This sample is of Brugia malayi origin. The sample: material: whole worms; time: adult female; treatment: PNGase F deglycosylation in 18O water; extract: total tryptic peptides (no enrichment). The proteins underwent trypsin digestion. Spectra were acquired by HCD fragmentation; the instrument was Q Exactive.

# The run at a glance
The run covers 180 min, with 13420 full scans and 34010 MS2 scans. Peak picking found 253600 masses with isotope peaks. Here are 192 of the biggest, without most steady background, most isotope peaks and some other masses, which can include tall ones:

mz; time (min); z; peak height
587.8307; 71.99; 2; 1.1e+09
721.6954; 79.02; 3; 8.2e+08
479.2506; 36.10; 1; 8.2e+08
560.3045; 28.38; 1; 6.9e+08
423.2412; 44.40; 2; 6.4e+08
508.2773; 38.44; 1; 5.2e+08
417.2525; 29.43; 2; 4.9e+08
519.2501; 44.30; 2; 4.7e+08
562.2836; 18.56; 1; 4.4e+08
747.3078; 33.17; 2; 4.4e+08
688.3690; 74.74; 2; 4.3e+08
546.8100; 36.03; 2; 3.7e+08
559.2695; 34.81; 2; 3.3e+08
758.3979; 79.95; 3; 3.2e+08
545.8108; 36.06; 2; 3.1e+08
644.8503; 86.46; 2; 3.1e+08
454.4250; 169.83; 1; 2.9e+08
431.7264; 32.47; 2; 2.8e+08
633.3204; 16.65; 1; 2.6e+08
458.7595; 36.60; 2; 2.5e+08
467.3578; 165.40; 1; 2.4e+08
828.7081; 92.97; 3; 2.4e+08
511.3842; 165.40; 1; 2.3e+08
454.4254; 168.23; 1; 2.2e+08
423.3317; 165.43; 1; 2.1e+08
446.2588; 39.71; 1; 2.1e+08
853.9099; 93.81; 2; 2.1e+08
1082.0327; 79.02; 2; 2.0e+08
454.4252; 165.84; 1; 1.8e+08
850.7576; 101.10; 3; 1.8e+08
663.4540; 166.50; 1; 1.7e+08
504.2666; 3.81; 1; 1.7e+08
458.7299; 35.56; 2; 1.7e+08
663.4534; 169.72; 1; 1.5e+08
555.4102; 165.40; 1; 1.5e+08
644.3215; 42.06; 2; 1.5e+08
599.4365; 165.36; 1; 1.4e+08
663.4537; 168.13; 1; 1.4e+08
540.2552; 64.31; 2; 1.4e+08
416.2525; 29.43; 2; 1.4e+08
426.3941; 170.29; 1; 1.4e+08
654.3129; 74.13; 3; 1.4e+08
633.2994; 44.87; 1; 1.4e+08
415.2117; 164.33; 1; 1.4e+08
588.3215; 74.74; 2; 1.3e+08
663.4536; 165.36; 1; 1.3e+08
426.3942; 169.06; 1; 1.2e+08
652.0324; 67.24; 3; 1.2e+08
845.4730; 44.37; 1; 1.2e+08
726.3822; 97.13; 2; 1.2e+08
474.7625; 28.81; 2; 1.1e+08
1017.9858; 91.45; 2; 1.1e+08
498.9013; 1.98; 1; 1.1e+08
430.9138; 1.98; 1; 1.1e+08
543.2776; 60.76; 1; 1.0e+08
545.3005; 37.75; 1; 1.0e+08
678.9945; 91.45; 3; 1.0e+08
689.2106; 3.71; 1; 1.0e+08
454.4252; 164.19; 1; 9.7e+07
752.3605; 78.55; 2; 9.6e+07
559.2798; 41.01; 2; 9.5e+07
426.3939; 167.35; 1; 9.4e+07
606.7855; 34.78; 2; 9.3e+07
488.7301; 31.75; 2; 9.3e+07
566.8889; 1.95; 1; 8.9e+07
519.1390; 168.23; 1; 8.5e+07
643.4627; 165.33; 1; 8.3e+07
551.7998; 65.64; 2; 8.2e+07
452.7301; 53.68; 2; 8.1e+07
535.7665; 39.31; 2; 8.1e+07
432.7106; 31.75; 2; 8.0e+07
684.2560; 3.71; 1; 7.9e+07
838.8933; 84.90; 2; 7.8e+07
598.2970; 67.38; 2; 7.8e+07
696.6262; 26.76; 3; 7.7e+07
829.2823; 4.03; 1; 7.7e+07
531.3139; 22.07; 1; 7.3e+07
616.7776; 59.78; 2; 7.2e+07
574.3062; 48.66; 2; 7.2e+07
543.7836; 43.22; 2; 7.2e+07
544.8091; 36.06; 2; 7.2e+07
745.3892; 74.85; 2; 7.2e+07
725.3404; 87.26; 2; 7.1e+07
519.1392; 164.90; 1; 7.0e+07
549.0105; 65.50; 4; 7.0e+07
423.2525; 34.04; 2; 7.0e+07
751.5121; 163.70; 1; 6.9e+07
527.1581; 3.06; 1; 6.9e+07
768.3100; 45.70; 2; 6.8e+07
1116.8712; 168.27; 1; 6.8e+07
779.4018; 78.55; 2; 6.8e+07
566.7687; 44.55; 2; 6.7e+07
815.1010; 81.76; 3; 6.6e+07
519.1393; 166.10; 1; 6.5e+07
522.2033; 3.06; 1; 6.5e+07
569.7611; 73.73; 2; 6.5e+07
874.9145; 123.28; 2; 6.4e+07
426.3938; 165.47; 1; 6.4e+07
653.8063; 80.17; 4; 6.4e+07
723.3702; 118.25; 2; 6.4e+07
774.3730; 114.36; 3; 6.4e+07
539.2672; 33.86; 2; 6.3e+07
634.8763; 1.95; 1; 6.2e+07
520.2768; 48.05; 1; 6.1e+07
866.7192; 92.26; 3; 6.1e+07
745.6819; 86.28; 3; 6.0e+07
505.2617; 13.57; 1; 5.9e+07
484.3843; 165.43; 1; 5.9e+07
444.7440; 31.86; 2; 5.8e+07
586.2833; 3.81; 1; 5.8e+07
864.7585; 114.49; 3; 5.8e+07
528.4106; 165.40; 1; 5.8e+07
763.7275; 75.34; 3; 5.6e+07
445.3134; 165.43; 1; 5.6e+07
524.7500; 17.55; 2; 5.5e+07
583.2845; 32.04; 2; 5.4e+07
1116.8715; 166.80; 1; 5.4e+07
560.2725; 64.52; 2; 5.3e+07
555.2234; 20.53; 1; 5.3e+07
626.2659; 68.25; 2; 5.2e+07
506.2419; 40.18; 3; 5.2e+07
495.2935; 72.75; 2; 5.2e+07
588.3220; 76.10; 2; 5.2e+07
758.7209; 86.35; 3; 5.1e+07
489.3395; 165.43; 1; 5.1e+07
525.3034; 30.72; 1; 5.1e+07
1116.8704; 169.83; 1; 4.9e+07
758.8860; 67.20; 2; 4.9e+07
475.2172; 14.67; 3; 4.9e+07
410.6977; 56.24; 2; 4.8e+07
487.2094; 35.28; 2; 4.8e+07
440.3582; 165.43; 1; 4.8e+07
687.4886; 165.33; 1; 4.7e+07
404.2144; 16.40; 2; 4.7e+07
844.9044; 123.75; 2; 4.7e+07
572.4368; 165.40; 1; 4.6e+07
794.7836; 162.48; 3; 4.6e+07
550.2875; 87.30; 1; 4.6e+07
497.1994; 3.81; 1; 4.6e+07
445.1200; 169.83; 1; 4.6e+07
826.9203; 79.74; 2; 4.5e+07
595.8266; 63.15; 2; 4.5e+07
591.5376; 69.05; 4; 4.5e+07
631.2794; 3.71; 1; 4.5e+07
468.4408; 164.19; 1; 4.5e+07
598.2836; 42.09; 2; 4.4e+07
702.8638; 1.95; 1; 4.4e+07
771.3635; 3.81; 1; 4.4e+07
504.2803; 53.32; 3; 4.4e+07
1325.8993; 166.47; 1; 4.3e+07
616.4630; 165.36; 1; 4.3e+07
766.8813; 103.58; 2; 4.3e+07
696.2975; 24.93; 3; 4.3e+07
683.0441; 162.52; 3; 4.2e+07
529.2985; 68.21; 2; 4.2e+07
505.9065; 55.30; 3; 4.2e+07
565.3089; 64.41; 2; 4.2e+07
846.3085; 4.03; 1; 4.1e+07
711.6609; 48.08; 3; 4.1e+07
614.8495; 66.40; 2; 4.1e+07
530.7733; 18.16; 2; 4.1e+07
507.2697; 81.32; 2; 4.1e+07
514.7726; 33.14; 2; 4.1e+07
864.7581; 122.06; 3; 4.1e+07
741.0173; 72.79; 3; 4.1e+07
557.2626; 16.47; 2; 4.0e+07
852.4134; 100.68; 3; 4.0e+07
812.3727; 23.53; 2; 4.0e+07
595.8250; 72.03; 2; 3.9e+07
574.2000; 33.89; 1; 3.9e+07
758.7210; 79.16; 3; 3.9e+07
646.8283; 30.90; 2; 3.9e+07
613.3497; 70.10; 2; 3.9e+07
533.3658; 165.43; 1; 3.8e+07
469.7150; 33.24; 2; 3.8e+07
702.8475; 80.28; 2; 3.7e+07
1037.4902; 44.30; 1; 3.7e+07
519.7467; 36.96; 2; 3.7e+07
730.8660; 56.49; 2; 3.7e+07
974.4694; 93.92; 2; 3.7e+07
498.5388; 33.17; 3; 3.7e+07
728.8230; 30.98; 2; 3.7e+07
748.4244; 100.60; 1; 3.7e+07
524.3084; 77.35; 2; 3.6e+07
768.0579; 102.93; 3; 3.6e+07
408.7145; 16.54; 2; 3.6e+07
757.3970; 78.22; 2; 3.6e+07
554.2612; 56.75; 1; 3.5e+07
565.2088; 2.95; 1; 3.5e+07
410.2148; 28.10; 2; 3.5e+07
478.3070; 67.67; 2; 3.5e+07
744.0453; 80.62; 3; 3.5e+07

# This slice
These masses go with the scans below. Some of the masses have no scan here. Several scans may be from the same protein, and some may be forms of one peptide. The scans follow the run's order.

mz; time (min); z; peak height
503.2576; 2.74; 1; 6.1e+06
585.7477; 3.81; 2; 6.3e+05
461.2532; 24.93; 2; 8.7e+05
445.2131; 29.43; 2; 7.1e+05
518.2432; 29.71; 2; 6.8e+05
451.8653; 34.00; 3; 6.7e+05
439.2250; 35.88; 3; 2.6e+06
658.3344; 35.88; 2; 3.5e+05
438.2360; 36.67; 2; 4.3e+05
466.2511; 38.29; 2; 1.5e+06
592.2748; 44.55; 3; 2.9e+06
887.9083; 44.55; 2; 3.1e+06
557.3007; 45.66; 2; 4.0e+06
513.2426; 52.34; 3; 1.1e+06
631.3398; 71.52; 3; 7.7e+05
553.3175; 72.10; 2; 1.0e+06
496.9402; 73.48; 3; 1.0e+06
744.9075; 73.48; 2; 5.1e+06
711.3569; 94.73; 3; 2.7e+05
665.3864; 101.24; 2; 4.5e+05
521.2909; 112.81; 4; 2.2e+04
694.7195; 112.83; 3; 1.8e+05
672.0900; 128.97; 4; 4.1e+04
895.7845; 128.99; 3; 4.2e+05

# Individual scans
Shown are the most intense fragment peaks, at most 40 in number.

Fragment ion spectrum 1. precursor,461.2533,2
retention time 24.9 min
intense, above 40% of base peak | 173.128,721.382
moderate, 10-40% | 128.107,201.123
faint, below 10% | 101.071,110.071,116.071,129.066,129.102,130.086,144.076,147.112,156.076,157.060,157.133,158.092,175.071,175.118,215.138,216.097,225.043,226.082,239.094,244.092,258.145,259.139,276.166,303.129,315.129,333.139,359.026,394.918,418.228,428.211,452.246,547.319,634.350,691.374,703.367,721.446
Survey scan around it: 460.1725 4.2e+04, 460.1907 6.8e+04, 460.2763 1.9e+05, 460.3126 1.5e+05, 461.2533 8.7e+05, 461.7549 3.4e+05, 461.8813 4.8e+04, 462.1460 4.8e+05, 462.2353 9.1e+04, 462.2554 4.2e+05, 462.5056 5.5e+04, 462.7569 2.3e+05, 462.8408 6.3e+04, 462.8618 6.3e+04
Peptide call: TVSSSAITR [secure]
From: RRM domain-containing protein (Bma-cfim-2, A0A4E9FZZ7)
Matched peaks: 175.118 [y1]; 276.166 [y2]; 547.319 [y5]; 634.350 [y6]; 721.382 [y7]; 201.123 [b2]; 158.092 [y1-17]; 259.139 [y2-17]; 703.367 [y7-18]; 173.128 [a2]; 452.246 [p-18^2]; 157.060 [internal SS-18]; 175.071 [internal SS]; 215.138 [internal IT]; 333.139 [internal SSSA]

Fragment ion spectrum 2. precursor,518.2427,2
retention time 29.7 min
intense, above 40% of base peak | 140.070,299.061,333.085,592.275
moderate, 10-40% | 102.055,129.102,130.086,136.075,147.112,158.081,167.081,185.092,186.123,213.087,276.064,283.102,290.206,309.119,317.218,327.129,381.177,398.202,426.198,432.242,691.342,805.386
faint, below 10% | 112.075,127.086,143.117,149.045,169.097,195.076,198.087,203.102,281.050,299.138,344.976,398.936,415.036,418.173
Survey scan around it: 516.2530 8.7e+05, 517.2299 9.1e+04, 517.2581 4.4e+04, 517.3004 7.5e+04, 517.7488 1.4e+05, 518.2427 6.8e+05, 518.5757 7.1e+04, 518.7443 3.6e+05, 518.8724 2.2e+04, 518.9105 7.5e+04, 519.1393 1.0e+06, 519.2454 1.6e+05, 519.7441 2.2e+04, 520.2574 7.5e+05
Peptide call: ETNVC[+57.0215]DGIK [secure]
From: Integrin beta (bma-pat-3, A0A0K0JT35)
Matched peaks: 147.112 [y1]; 317.218 [y3]; 432.242 [y4]; 592.275 [y5]; 691.342 [y6]; 805.386 [y7]; 129.102 [y1-18]; 130.086 [y1-17]; 213.087 [b2-18]; 327.129 [b3-18]; 426.198 [b4-18]; 102.055 [a1]; 203.102 [a2]; 276.064 [internal C[+57.0215]D]; 333.085 [internal C[+57.0215]DG]

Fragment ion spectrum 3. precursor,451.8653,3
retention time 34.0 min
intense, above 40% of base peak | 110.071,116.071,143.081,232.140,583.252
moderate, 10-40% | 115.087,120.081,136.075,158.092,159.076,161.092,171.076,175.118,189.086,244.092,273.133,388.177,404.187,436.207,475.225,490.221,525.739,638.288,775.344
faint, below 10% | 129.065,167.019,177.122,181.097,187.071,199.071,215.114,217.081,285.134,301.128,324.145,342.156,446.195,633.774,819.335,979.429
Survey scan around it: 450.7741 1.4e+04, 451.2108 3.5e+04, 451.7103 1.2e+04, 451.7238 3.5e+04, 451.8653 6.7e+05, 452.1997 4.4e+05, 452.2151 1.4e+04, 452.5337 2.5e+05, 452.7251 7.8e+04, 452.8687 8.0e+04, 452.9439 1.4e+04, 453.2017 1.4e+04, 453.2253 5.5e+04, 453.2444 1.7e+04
Peptide call: STDAGFHYAGDGR [secure]
From: Integrin beta (bma-pat-3, A0A0K0JT35)
Matched peaks: 175.118 [y1]; 232.140 [y2]; 404.187 [y4]; 475.225 [y5]; 638.288 [y6]; 775.344 [y7]; 388.177 [y7^2]; 979.429 [y9]; 490.221 [y9^2]; 525.739 [y10^2]; 583.252 [y11^2]; 633.774 [y12^2]; 189.086 [b2]; 158.092 [y1-17]; 215.114 [y2-17]; 171.076 [b2-18]; 161.092 [a2]; 129.065 [internal AG]; 159.076 [internal DA-28]; 187.071 [internal DA]; 199.071 [internal TD-18]; 217.081 [internal TD]; 244.092 [internal DAG]; 273.133 [internal HY-28]; 285.134 [internal FH]; 301.128 [internal HY]; 342.156 [internal GFH]; 110.071 [immonium H]; 120.081 [immonium F]; 136.075 [immonium Y]

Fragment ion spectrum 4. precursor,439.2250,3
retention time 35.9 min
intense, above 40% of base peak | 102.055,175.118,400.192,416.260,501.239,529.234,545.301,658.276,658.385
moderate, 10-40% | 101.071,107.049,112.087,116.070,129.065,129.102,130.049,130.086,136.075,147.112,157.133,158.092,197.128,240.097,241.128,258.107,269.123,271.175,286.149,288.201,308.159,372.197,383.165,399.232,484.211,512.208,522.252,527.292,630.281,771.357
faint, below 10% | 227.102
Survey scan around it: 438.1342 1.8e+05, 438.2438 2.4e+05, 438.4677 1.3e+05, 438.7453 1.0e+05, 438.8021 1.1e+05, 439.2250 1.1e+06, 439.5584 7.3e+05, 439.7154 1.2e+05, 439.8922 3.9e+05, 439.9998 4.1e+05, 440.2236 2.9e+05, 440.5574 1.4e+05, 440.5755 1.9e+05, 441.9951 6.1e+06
Peptide call: RENEELEQIR [secure]
From: Bm4284, isoform b (bma-tnt-2.1, A0A0H5S7W2)
Matched peaks: 175.118 [y1]; 288.201 [y2]; 416.260 [y3]; 545.301 [y4]; 658.385 [y5]; 286.149 [b2]; 400.192 [b3]; 529.234 [b4]; 658.276 [b5]; 771.357 [b6]; 158.092 [y1-17]; 271.175 [y2-17]; 399.232 [y3-17]; 527.292 [y4-18]; 269.123 [b2-17]; 383.165 [b3-17]; 512.208 [b4-17]; 372.197 [a3]; 501.239 [a4]; 630.281 [a5]; 240.097 [internal EQ-18]; 258.107 [internal EQ]; 101.071 [immonium Q]; 102.055 [immonium E]; 112.087 [immonium R-17]

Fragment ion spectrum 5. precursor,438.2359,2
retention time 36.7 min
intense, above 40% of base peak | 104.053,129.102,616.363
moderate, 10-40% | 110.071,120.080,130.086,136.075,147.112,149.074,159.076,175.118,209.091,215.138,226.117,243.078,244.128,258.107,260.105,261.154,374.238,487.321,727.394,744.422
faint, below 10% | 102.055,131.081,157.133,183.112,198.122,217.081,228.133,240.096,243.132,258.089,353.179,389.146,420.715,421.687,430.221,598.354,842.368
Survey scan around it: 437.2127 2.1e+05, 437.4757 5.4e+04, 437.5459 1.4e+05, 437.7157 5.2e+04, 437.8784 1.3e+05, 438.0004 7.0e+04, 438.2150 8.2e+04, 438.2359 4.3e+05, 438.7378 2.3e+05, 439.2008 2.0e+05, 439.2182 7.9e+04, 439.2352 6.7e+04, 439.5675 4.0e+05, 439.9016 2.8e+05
Peptide call: MQEILNK [secure]
From: Bm10834 (Bm10834, A0A0K0IPP2)
Matched peaks: 147.112 [y1]; 261.154 [y2]; 374.238 [y3]; 487.321 [y4]; 616.363 [y5]; 744.422 [y6]; 260.105 [b2]; 389.146 [b3]; 129.102 [y1-18]; 130.086 [y1-17]; 244.128 [y2-17]; 598.354 [y5-18]; 727.394 [y6-17]; 243.078 [b2-17]; 215.138 [internal EI-28]; 228.133 [internal LN]; 240.096 [internal QE-18]; 243.132 [internal EI]; 258.107 [internal QE]; 102.055 [immonium E]; 104.053 [immonium M]

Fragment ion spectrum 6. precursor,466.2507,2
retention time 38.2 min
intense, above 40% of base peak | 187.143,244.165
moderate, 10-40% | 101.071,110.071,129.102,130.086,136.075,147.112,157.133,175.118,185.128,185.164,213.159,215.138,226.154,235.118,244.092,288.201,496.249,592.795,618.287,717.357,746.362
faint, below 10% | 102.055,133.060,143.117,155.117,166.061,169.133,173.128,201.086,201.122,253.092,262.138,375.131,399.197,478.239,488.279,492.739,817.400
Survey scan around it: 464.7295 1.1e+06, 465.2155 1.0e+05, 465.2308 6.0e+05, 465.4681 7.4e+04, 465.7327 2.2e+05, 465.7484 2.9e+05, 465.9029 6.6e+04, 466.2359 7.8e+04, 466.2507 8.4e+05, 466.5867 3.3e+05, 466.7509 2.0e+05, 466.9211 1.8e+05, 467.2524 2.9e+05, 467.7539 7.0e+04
Peptide call: TLVMQDPK [secure]
From: Ubiquitin-ribosomal protein eS31 fusion protein (Bm4628, A0A0H5S3S1)
Matched peaks: 147.112 [y1]; 244.165 [y2]; 618.287 [y5]; 717.357 [y6]; 215.138 [b2]; 129.102 [y1-18]; 130.086 [y1-17]; 226.154 [y2-18]; 187.143 [a2]; 375.131 [internal MQD]; 101.071 [immonium Q]

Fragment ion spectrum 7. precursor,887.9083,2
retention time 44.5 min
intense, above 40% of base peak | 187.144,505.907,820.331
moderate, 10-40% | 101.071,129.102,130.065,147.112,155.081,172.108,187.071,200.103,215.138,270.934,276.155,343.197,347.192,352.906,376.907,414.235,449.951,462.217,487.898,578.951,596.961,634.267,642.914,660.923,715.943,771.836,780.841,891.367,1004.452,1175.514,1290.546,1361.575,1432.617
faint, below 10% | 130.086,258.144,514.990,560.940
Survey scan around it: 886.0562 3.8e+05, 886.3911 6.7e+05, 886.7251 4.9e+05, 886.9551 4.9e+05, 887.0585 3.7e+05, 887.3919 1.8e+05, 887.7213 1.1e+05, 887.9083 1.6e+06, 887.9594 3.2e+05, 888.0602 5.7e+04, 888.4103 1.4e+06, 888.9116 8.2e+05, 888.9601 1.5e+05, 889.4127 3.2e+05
Peptide call: TIQAADGNLAGEGDDAEK [secure]
From: Bm4284, isoform b (bma-tnt-2.1, A0A0H5S7W2)
Matched peaks: 147.112 [y1]; 276.155 [y2]; 347.192 [y3]; 462.217 [y4]; 634.267 [y6]; 820.331 [y8]; 891.367 [y9]; 1004.452 [y10]; 1175.514 [y12]; 1290.546 [y13]; 1361.575 [y14]; 1432.617 [y15]; 780.841 [y16^2]; 215.138 [b2]; 343.197 [b3]; 414.235 [b4]; 129.102 [y1-18]; 130.086 [y1-17]; 258.144 [y2-18]; 771.836 [y16-18^2]; 187.144 [a2]; 172.108 [internal QA-28]; 187.071 [internal AD]; 200.103 [internal QA]; 101.071 [immonium Q]

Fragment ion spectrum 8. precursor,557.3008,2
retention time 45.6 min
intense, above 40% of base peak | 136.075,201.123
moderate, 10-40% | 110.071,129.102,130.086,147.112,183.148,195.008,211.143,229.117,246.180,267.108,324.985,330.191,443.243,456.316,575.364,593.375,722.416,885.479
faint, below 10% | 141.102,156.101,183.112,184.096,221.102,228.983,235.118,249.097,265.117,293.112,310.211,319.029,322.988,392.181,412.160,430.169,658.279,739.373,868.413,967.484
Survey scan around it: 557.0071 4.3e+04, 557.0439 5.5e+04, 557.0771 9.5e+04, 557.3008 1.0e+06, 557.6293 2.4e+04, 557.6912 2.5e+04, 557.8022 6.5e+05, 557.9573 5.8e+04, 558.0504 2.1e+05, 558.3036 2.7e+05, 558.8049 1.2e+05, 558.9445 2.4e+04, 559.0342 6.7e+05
Peptide call: DLYEHPIVK [secure]
From: Bm4284, isoform b (bma-tnt-2.1, A0A0H5S7W2)
Matched peaks: 147.112 [y1]; 246.180 [y2]; 456.316 [y4]; 593.375 [y5]; 722.416 [y6]; 885.479 [y7]; 443.243 [y7^2]; 229.117 [b2]; 392.181 [b3]; 658.279 [b5]; 868.413 [b7]; 967.484 [b8]; 129.102 [y1-18]; 130.086 [y1-17]; 201.123 [a2]; 183.148 [internal PI-28]; 211.143 [internal PI]; 235.118 [internal HP]; 249.097 [internal EH-18]; 265.117 [internal YE-28]; 267.108 [internal EH]; 293.112 [internal YE]; 310.211 [internal PIV]; 412.160 [internal YEH-18]; 430.169 [internal YEH]; 110.071 [immonium H]; 136.075 [immonium Y]

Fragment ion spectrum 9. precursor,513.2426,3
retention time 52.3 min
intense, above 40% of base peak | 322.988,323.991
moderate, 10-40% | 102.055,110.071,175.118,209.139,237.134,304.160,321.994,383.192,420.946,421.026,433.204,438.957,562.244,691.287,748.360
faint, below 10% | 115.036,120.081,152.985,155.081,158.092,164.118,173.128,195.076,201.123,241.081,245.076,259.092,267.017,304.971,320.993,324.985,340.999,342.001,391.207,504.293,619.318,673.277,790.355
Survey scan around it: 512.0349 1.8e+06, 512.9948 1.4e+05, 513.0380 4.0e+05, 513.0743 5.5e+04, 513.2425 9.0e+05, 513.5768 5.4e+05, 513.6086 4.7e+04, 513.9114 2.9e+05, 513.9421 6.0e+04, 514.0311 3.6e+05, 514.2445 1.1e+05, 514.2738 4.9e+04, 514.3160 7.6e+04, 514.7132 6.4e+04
Peptide call: HVPGIDEVEEEER [secure]
From: Bm4284, isoform b (bma-tnt-2.1, A0A0H5S7W2)
Matched peaks: 175.118 [y1]; 304.160 [y2]; 433.204 [y3]; 562.244 [y4]; 691.287 [y5]; 790.355 [y6]; 237.134 [b2]; 391.207 [b4]; 504.293 [b5]; 619.318 [b6]; 748.360 [b7]; 158.092 [y1-17]; 673.277 [y5-18]; 209.139 [a2]; 383.192 [internal PGID]; 102.055 [immonium E]; 110.071 [immonium H]

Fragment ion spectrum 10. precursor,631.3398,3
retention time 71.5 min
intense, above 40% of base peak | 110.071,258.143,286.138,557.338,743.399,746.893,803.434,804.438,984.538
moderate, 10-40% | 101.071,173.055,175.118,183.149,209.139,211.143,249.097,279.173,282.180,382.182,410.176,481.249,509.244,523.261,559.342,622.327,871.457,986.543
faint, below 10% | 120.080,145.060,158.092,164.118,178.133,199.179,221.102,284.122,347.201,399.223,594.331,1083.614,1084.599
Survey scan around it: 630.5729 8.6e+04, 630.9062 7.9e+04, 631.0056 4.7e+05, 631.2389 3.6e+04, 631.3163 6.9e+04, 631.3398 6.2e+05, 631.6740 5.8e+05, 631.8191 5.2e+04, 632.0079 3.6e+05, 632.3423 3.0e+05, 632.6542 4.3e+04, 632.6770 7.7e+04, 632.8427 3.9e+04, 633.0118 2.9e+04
Peptide call: DGLLGSQHVLQGEPIATR selected as M+1 [secure]
From: Bm4830, isoform c (Bm4830, A0A1I9G238)
Matched peaks: 175.118 [y1]; 347.201 [y3]; 557.338 [y5]; 279.173 [y5^2]; 743.399 [y7]; 871.457 [y8]; 984.538 [y9]; 1083.614 [y10]; 746.893 [y14^2]; 803.434 [y15^2]; 173.055 [b2]; 286.138 [b3]; 399.223 [b4]; 158.092 [y1-17]; 145.060 [a2]; 258.143 [a3]; 183.149 [internal PI-28]; 211.143 [internal PI]; 282.180 [internal PIA]; 284.122 [internal GEP]; 410.176 [internal GSQH]; 101.071 [immonium Q]; 110.071 [immonium H]

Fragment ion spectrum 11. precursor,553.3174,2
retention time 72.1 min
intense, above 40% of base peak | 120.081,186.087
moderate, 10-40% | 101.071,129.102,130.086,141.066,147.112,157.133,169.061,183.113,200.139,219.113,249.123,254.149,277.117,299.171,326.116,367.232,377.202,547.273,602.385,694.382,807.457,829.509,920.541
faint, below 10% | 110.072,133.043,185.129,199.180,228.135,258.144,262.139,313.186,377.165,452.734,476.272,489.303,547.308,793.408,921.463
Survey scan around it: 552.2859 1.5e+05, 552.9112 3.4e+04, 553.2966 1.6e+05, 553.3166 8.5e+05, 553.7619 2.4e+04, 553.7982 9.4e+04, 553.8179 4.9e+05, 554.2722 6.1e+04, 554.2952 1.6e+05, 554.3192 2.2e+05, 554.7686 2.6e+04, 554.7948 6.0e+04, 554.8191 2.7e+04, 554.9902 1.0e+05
Peptide call: ANLIFAVTEK [secure]
From: Integrin beta (bma-pat-3, A0A0K0JT35)
Matched peaks: 147.112 [y1]; 377.202 [y3]; 476.272 [y4]; 547.308 [y5]; 694.382 [y6]; 807.457 [y7]; 920.541 [y8]; 186.087 [b2]; 299.171 [b3]; 129.102 [y1-18]; 130.086 [y1-17]; 258.144 [y2-18]; 169.061 [b2-17]; 200.139 [internal NL-28]; 219.113 [internal FA]; 228.135 [internal NL]; 120.081 [immonium F]

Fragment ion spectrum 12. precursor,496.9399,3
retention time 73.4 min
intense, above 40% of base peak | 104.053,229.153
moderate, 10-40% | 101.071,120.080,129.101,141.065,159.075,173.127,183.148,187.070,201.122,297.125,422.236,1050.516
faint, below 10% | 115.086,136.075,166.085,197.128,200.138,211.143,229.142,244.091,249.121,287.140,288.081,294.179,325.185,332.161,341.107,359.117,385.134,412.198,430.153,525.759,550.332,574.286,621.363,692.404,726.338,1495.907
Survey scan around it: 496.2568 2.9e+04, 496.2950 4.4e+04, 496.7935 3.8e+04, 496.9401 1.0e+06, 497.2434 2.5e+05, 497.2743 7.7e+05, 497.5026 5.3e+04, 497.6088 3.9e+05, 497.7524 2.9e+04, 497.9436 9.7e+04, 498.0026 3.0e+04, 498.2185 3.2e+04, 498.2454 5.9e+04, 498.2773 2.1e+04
Peptide call: ADGDAAKPPVQPIPL [secure]
From: Bm4284, isoform b (bma-tnt-2.1, A0A0H5S7W2)
Matched peaks: 229.153 [y2]; 187.070 [b2]; 244.091 [b3]; 359.117 [b4]; 430.153 [b5]; 726.338 [b8]; 412.198 [b9^2]; 1050.516 [b11]; 525.759 [b11^2]; 574.286 [b12^2]; 211.143 [y2-18]; 341.107 [b4-18]; 159.075 [a2]; 288.081 [internal DGD]; 294.179 [internal PPV]; 325.185 [internal PVQ]; 422.236 [internal PPVQ]; 101.071 [immonium Q]

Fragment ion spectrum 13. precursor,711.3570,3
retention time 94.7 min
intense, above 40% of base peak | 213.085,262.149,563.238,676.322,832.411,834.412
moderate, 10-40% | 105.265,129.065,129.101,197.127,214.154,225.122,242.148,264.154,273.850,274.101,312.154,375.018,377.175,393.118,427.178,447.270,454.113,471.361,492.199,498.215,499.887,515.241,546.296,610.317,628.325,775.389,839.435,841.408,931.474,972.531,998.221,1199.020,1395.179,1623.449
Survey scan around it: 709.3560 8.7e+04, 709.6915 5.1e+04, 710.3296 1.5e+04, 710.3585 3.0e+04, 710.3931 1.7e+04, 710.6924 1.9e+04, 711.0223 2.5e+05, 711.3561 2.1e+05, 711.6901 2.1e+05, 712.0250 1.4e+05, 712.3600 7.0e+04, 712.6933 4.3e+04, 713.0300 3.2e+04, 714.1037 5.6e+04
Peptide call: QLSDALPDVSSSVGVLADDSR selected as M+1 [secure]
From: Integrin beta (bma-pat-3, A0A0K0JT35)
Matched peaks: 262.149 [y2]; 377.175 [y3]; 492.199 [y4]; 563.238 [y5]; 676.322 [y6]; 775.389 [y7]; 832.411 [y8]; 931.474 [y9]; 242.148 [b2]; 515.241 [b5]; 628.325 [b6]; 225.122 [b2-17]; 312.154 [b3-17]; 427.178 [b4-17]; 498.215 [b5-17]; 610.317 [b6-18]; 214.154 [a2]; 213.085 [internal PD]; 274.101 [internal SDA]

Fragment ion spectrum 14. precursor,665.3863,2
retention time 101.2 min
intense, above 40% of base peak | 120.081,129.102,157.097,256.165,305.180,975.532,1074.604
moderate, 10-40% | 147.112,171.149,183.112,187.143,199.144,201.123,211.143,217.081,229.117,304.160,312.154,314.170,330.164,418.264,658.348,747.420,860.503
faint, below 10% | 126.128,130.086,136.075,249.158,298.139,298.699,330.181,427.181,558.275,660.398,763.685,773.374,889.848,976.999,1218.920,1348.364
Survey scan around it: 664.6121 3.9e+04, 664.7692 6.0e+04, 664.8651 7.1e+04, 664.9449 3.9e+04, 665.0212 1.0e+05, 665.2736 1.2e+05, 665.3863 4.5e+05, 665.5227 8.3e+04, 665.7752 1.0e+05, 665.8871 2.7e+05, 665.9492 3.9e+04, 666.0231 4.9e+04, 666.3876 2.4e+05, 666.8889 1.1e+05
Peptide call: GVVVDISELISAK [secure]
From: Bm4830, isoform c (Bm4830, A0A1I9G238)
Matched peaks: 147.112 [y1]; 305.180 [y3]; 418.264 [y4]; 747.420 [y7]; 860.503 [y8]; 975.532 [y9]; 1074.604 [y10]; 157.097 [b2]; 256.165 [b3]; 130.086 [y1-17]; 201.123 [y2-17]; 129.102 [a2]; 171.149 [internal VV-28]; 199.144 [internal VV]; 217.081 [internal SE]; 229.117 [internal DI]; 312.154 [internal ISE-18]; 314.170 [internal VVD]; 330.164 [internal ISE]

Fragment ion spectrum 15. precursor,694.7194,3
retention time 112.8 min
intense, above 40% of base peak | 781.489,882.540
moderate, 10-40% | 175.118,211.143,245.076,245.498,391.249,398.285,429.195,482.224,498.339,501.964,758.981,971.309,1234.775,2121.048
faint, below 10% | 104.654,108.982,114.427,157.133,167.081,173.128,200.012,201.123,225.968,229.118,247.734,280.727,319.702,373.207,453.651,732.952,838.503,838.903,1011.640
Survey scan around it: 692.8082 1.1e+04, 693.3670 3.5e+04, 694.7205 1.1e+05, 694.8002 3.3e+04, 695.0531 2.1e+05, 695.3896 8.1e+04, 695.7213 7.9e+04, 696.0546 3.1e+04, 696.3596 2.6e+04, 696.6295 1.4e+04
Peptide call: EDLAAALSSASAITPSVPIIR [probable]
From: Bm10834 (Bm10834, A0A0K0IPP2)
Matched peaks: 175.118 [y1]; 498.339 [y4]; 781.489 [y7]; 391.249 [y7^2]; 882.540 [y8]; 245.076 [b2]; 429.195 [b4]; 482.224 [b5-18]; 173.128 [internal LS-28]; 201.123 [internal LS]; 211.143 [internal PI]; 229.118 [internal DL]; 373.207 [internal SAIT]

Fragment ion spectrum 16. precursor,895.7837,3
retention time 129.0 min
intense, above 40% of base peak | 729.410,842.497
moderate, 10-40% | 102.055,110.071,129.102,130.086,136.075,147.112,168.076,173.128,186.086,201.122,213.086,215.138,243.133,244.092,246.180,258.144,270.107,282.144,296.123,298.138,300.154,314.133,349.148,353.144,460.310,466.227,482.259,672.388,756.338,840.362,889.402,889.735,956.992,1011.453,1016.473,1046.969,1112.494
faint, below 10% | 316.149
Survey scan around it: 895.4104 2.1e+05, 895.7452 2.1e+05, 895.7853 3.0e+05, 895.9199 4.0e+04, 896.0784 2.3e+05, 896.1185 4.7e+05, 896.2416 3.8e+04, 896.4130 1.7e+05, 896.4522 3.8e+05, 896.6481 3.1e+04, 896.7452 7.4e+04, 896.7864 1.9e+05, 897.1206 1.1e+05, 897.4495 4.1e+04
Peptide call: DSLEETVLEGAINEDDILGPDTIVK [probable]
From: Bm10834 (Bm10834, A0A0K0IPP2)
Matched peaks: 147.112 [y1]; 246.180 [y2]; 460.310 [y4]; 672.388 [y6]; 729.410 [y7]; 842.497 [y8]; 316.149 [b3]; 1016.473 [b9]; 129.102 [y1-18]; 130.086 [y1-17]; 298.138 [b3-18]; 756.338 [b7-18]; 270.107 [internal GPD]; 282.144 [internal LEG-18]; 296.123 [internal PDT-18]; 300.154 [internal LEG]; 314.133 [internal PDT]; 102.055 [immonium E]

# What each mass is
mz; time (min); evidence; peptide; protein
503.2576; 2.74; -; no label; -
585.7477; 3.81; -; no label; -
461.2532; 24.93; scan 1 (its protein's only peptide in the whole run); TVSSSAITR; Bma-cfim-2 (rests on one peptide)
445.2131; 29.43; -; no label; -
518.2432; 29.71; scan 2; ETNVC[+57.0215]DGIK; bma-pat-3
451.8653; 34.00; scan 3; STDAGFHYAGDGR; bma-pat-3
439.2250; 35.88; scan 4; RENEELEQIR; bma-tnt-2.1
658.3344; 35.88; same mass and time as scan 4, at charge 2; RENEELEQIR; bma-tnt-2.1
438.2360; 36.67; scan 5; MQEILNK; Bm10834 (A0A0K0IPP2)
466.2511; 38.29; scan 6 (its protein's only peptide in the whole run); TLVMQDPK; Ubiquitin-ribosomal protein eS31 fusion protein (A0A0H5S3S1) (rests on one peptide)
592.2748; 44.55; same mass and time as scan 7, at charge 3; TIQAADGNLAGEGDDAEK; bma-tnt-2.1
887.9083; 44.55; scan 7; TIQAADGNLAGEGDDAEK; bma-tnt-2.1
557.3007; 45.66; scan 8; DLYEHPIVK; bma-tnt-2.1
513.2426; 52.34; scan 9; HVPGIDEVEEEER; bma-tnt-2.1
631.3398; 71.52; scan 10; DGLLGSQHVLQGEPIATR selected as M+1; Bm4830, isoform c (A0A1I9G238)
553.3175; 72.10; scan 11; ANLIFAVTEK; bma-pat-3
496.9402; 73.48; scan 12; ADGDAAKPPVQPIPL; bma-tnt-2.1
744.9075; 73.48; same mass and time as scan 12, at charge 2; ADGDAAKPPVQPIPL; bma-tnt-2.1
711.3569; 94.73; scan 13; QLSDALPDVSSSVGVLADDSR selected as M+1; bma-pat-3
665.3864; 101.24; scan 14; GVVVDISELISAK; Bm4830, isoform c (A0A1I9G238)
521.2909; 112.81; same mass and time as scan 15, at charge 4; EDLAAALSSASAITPSVPIIR; Bm10834 (A0A0K0IPP2)
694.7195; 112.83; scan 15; EDLAAALSSASAITPSVPIIR; Bm10834 (A0A0K0IPP2)
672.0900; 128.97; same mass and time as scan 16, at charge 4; DSLEETVLEGAINEDDILGPDTIVK; Bm10834 (A0A0K0IPP2)
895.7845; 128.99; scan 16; DSLEETVLEGAINEDDILGPDTIVK; Bm10834 (A0A0K0IPP2)

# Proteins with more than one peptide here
- Scans 2, 3, 11 and 13: 4 peptides of Integrin beta (bma-pat-3, A0A0K0JT35). These scans cover residues 292-304, 347-356, 363-383 and 428-436 of its 820 residues.
- Scans 4, 7, 8, 9 and 12: 5 peptides of Bm4284, isoform b (bma-tnt-2.1, A0A0H5S7W2). These scans cover residues 319-327, 346-355 and 369-414 of its 448 residues.
- Scans 5, 15 and 16: 3 peptides of Bm10834 (Bm10834, A0A0K0IPP2). These scans cover residues 56-80, 83-103 and 185-191 of its 249 residues.
- Scans 10 and 14: 2 peptides of Bm4830, isoform c (Bm4830, A0A1I9G238). These scans cover residues 463-480 and 498-510 of its 520 residues.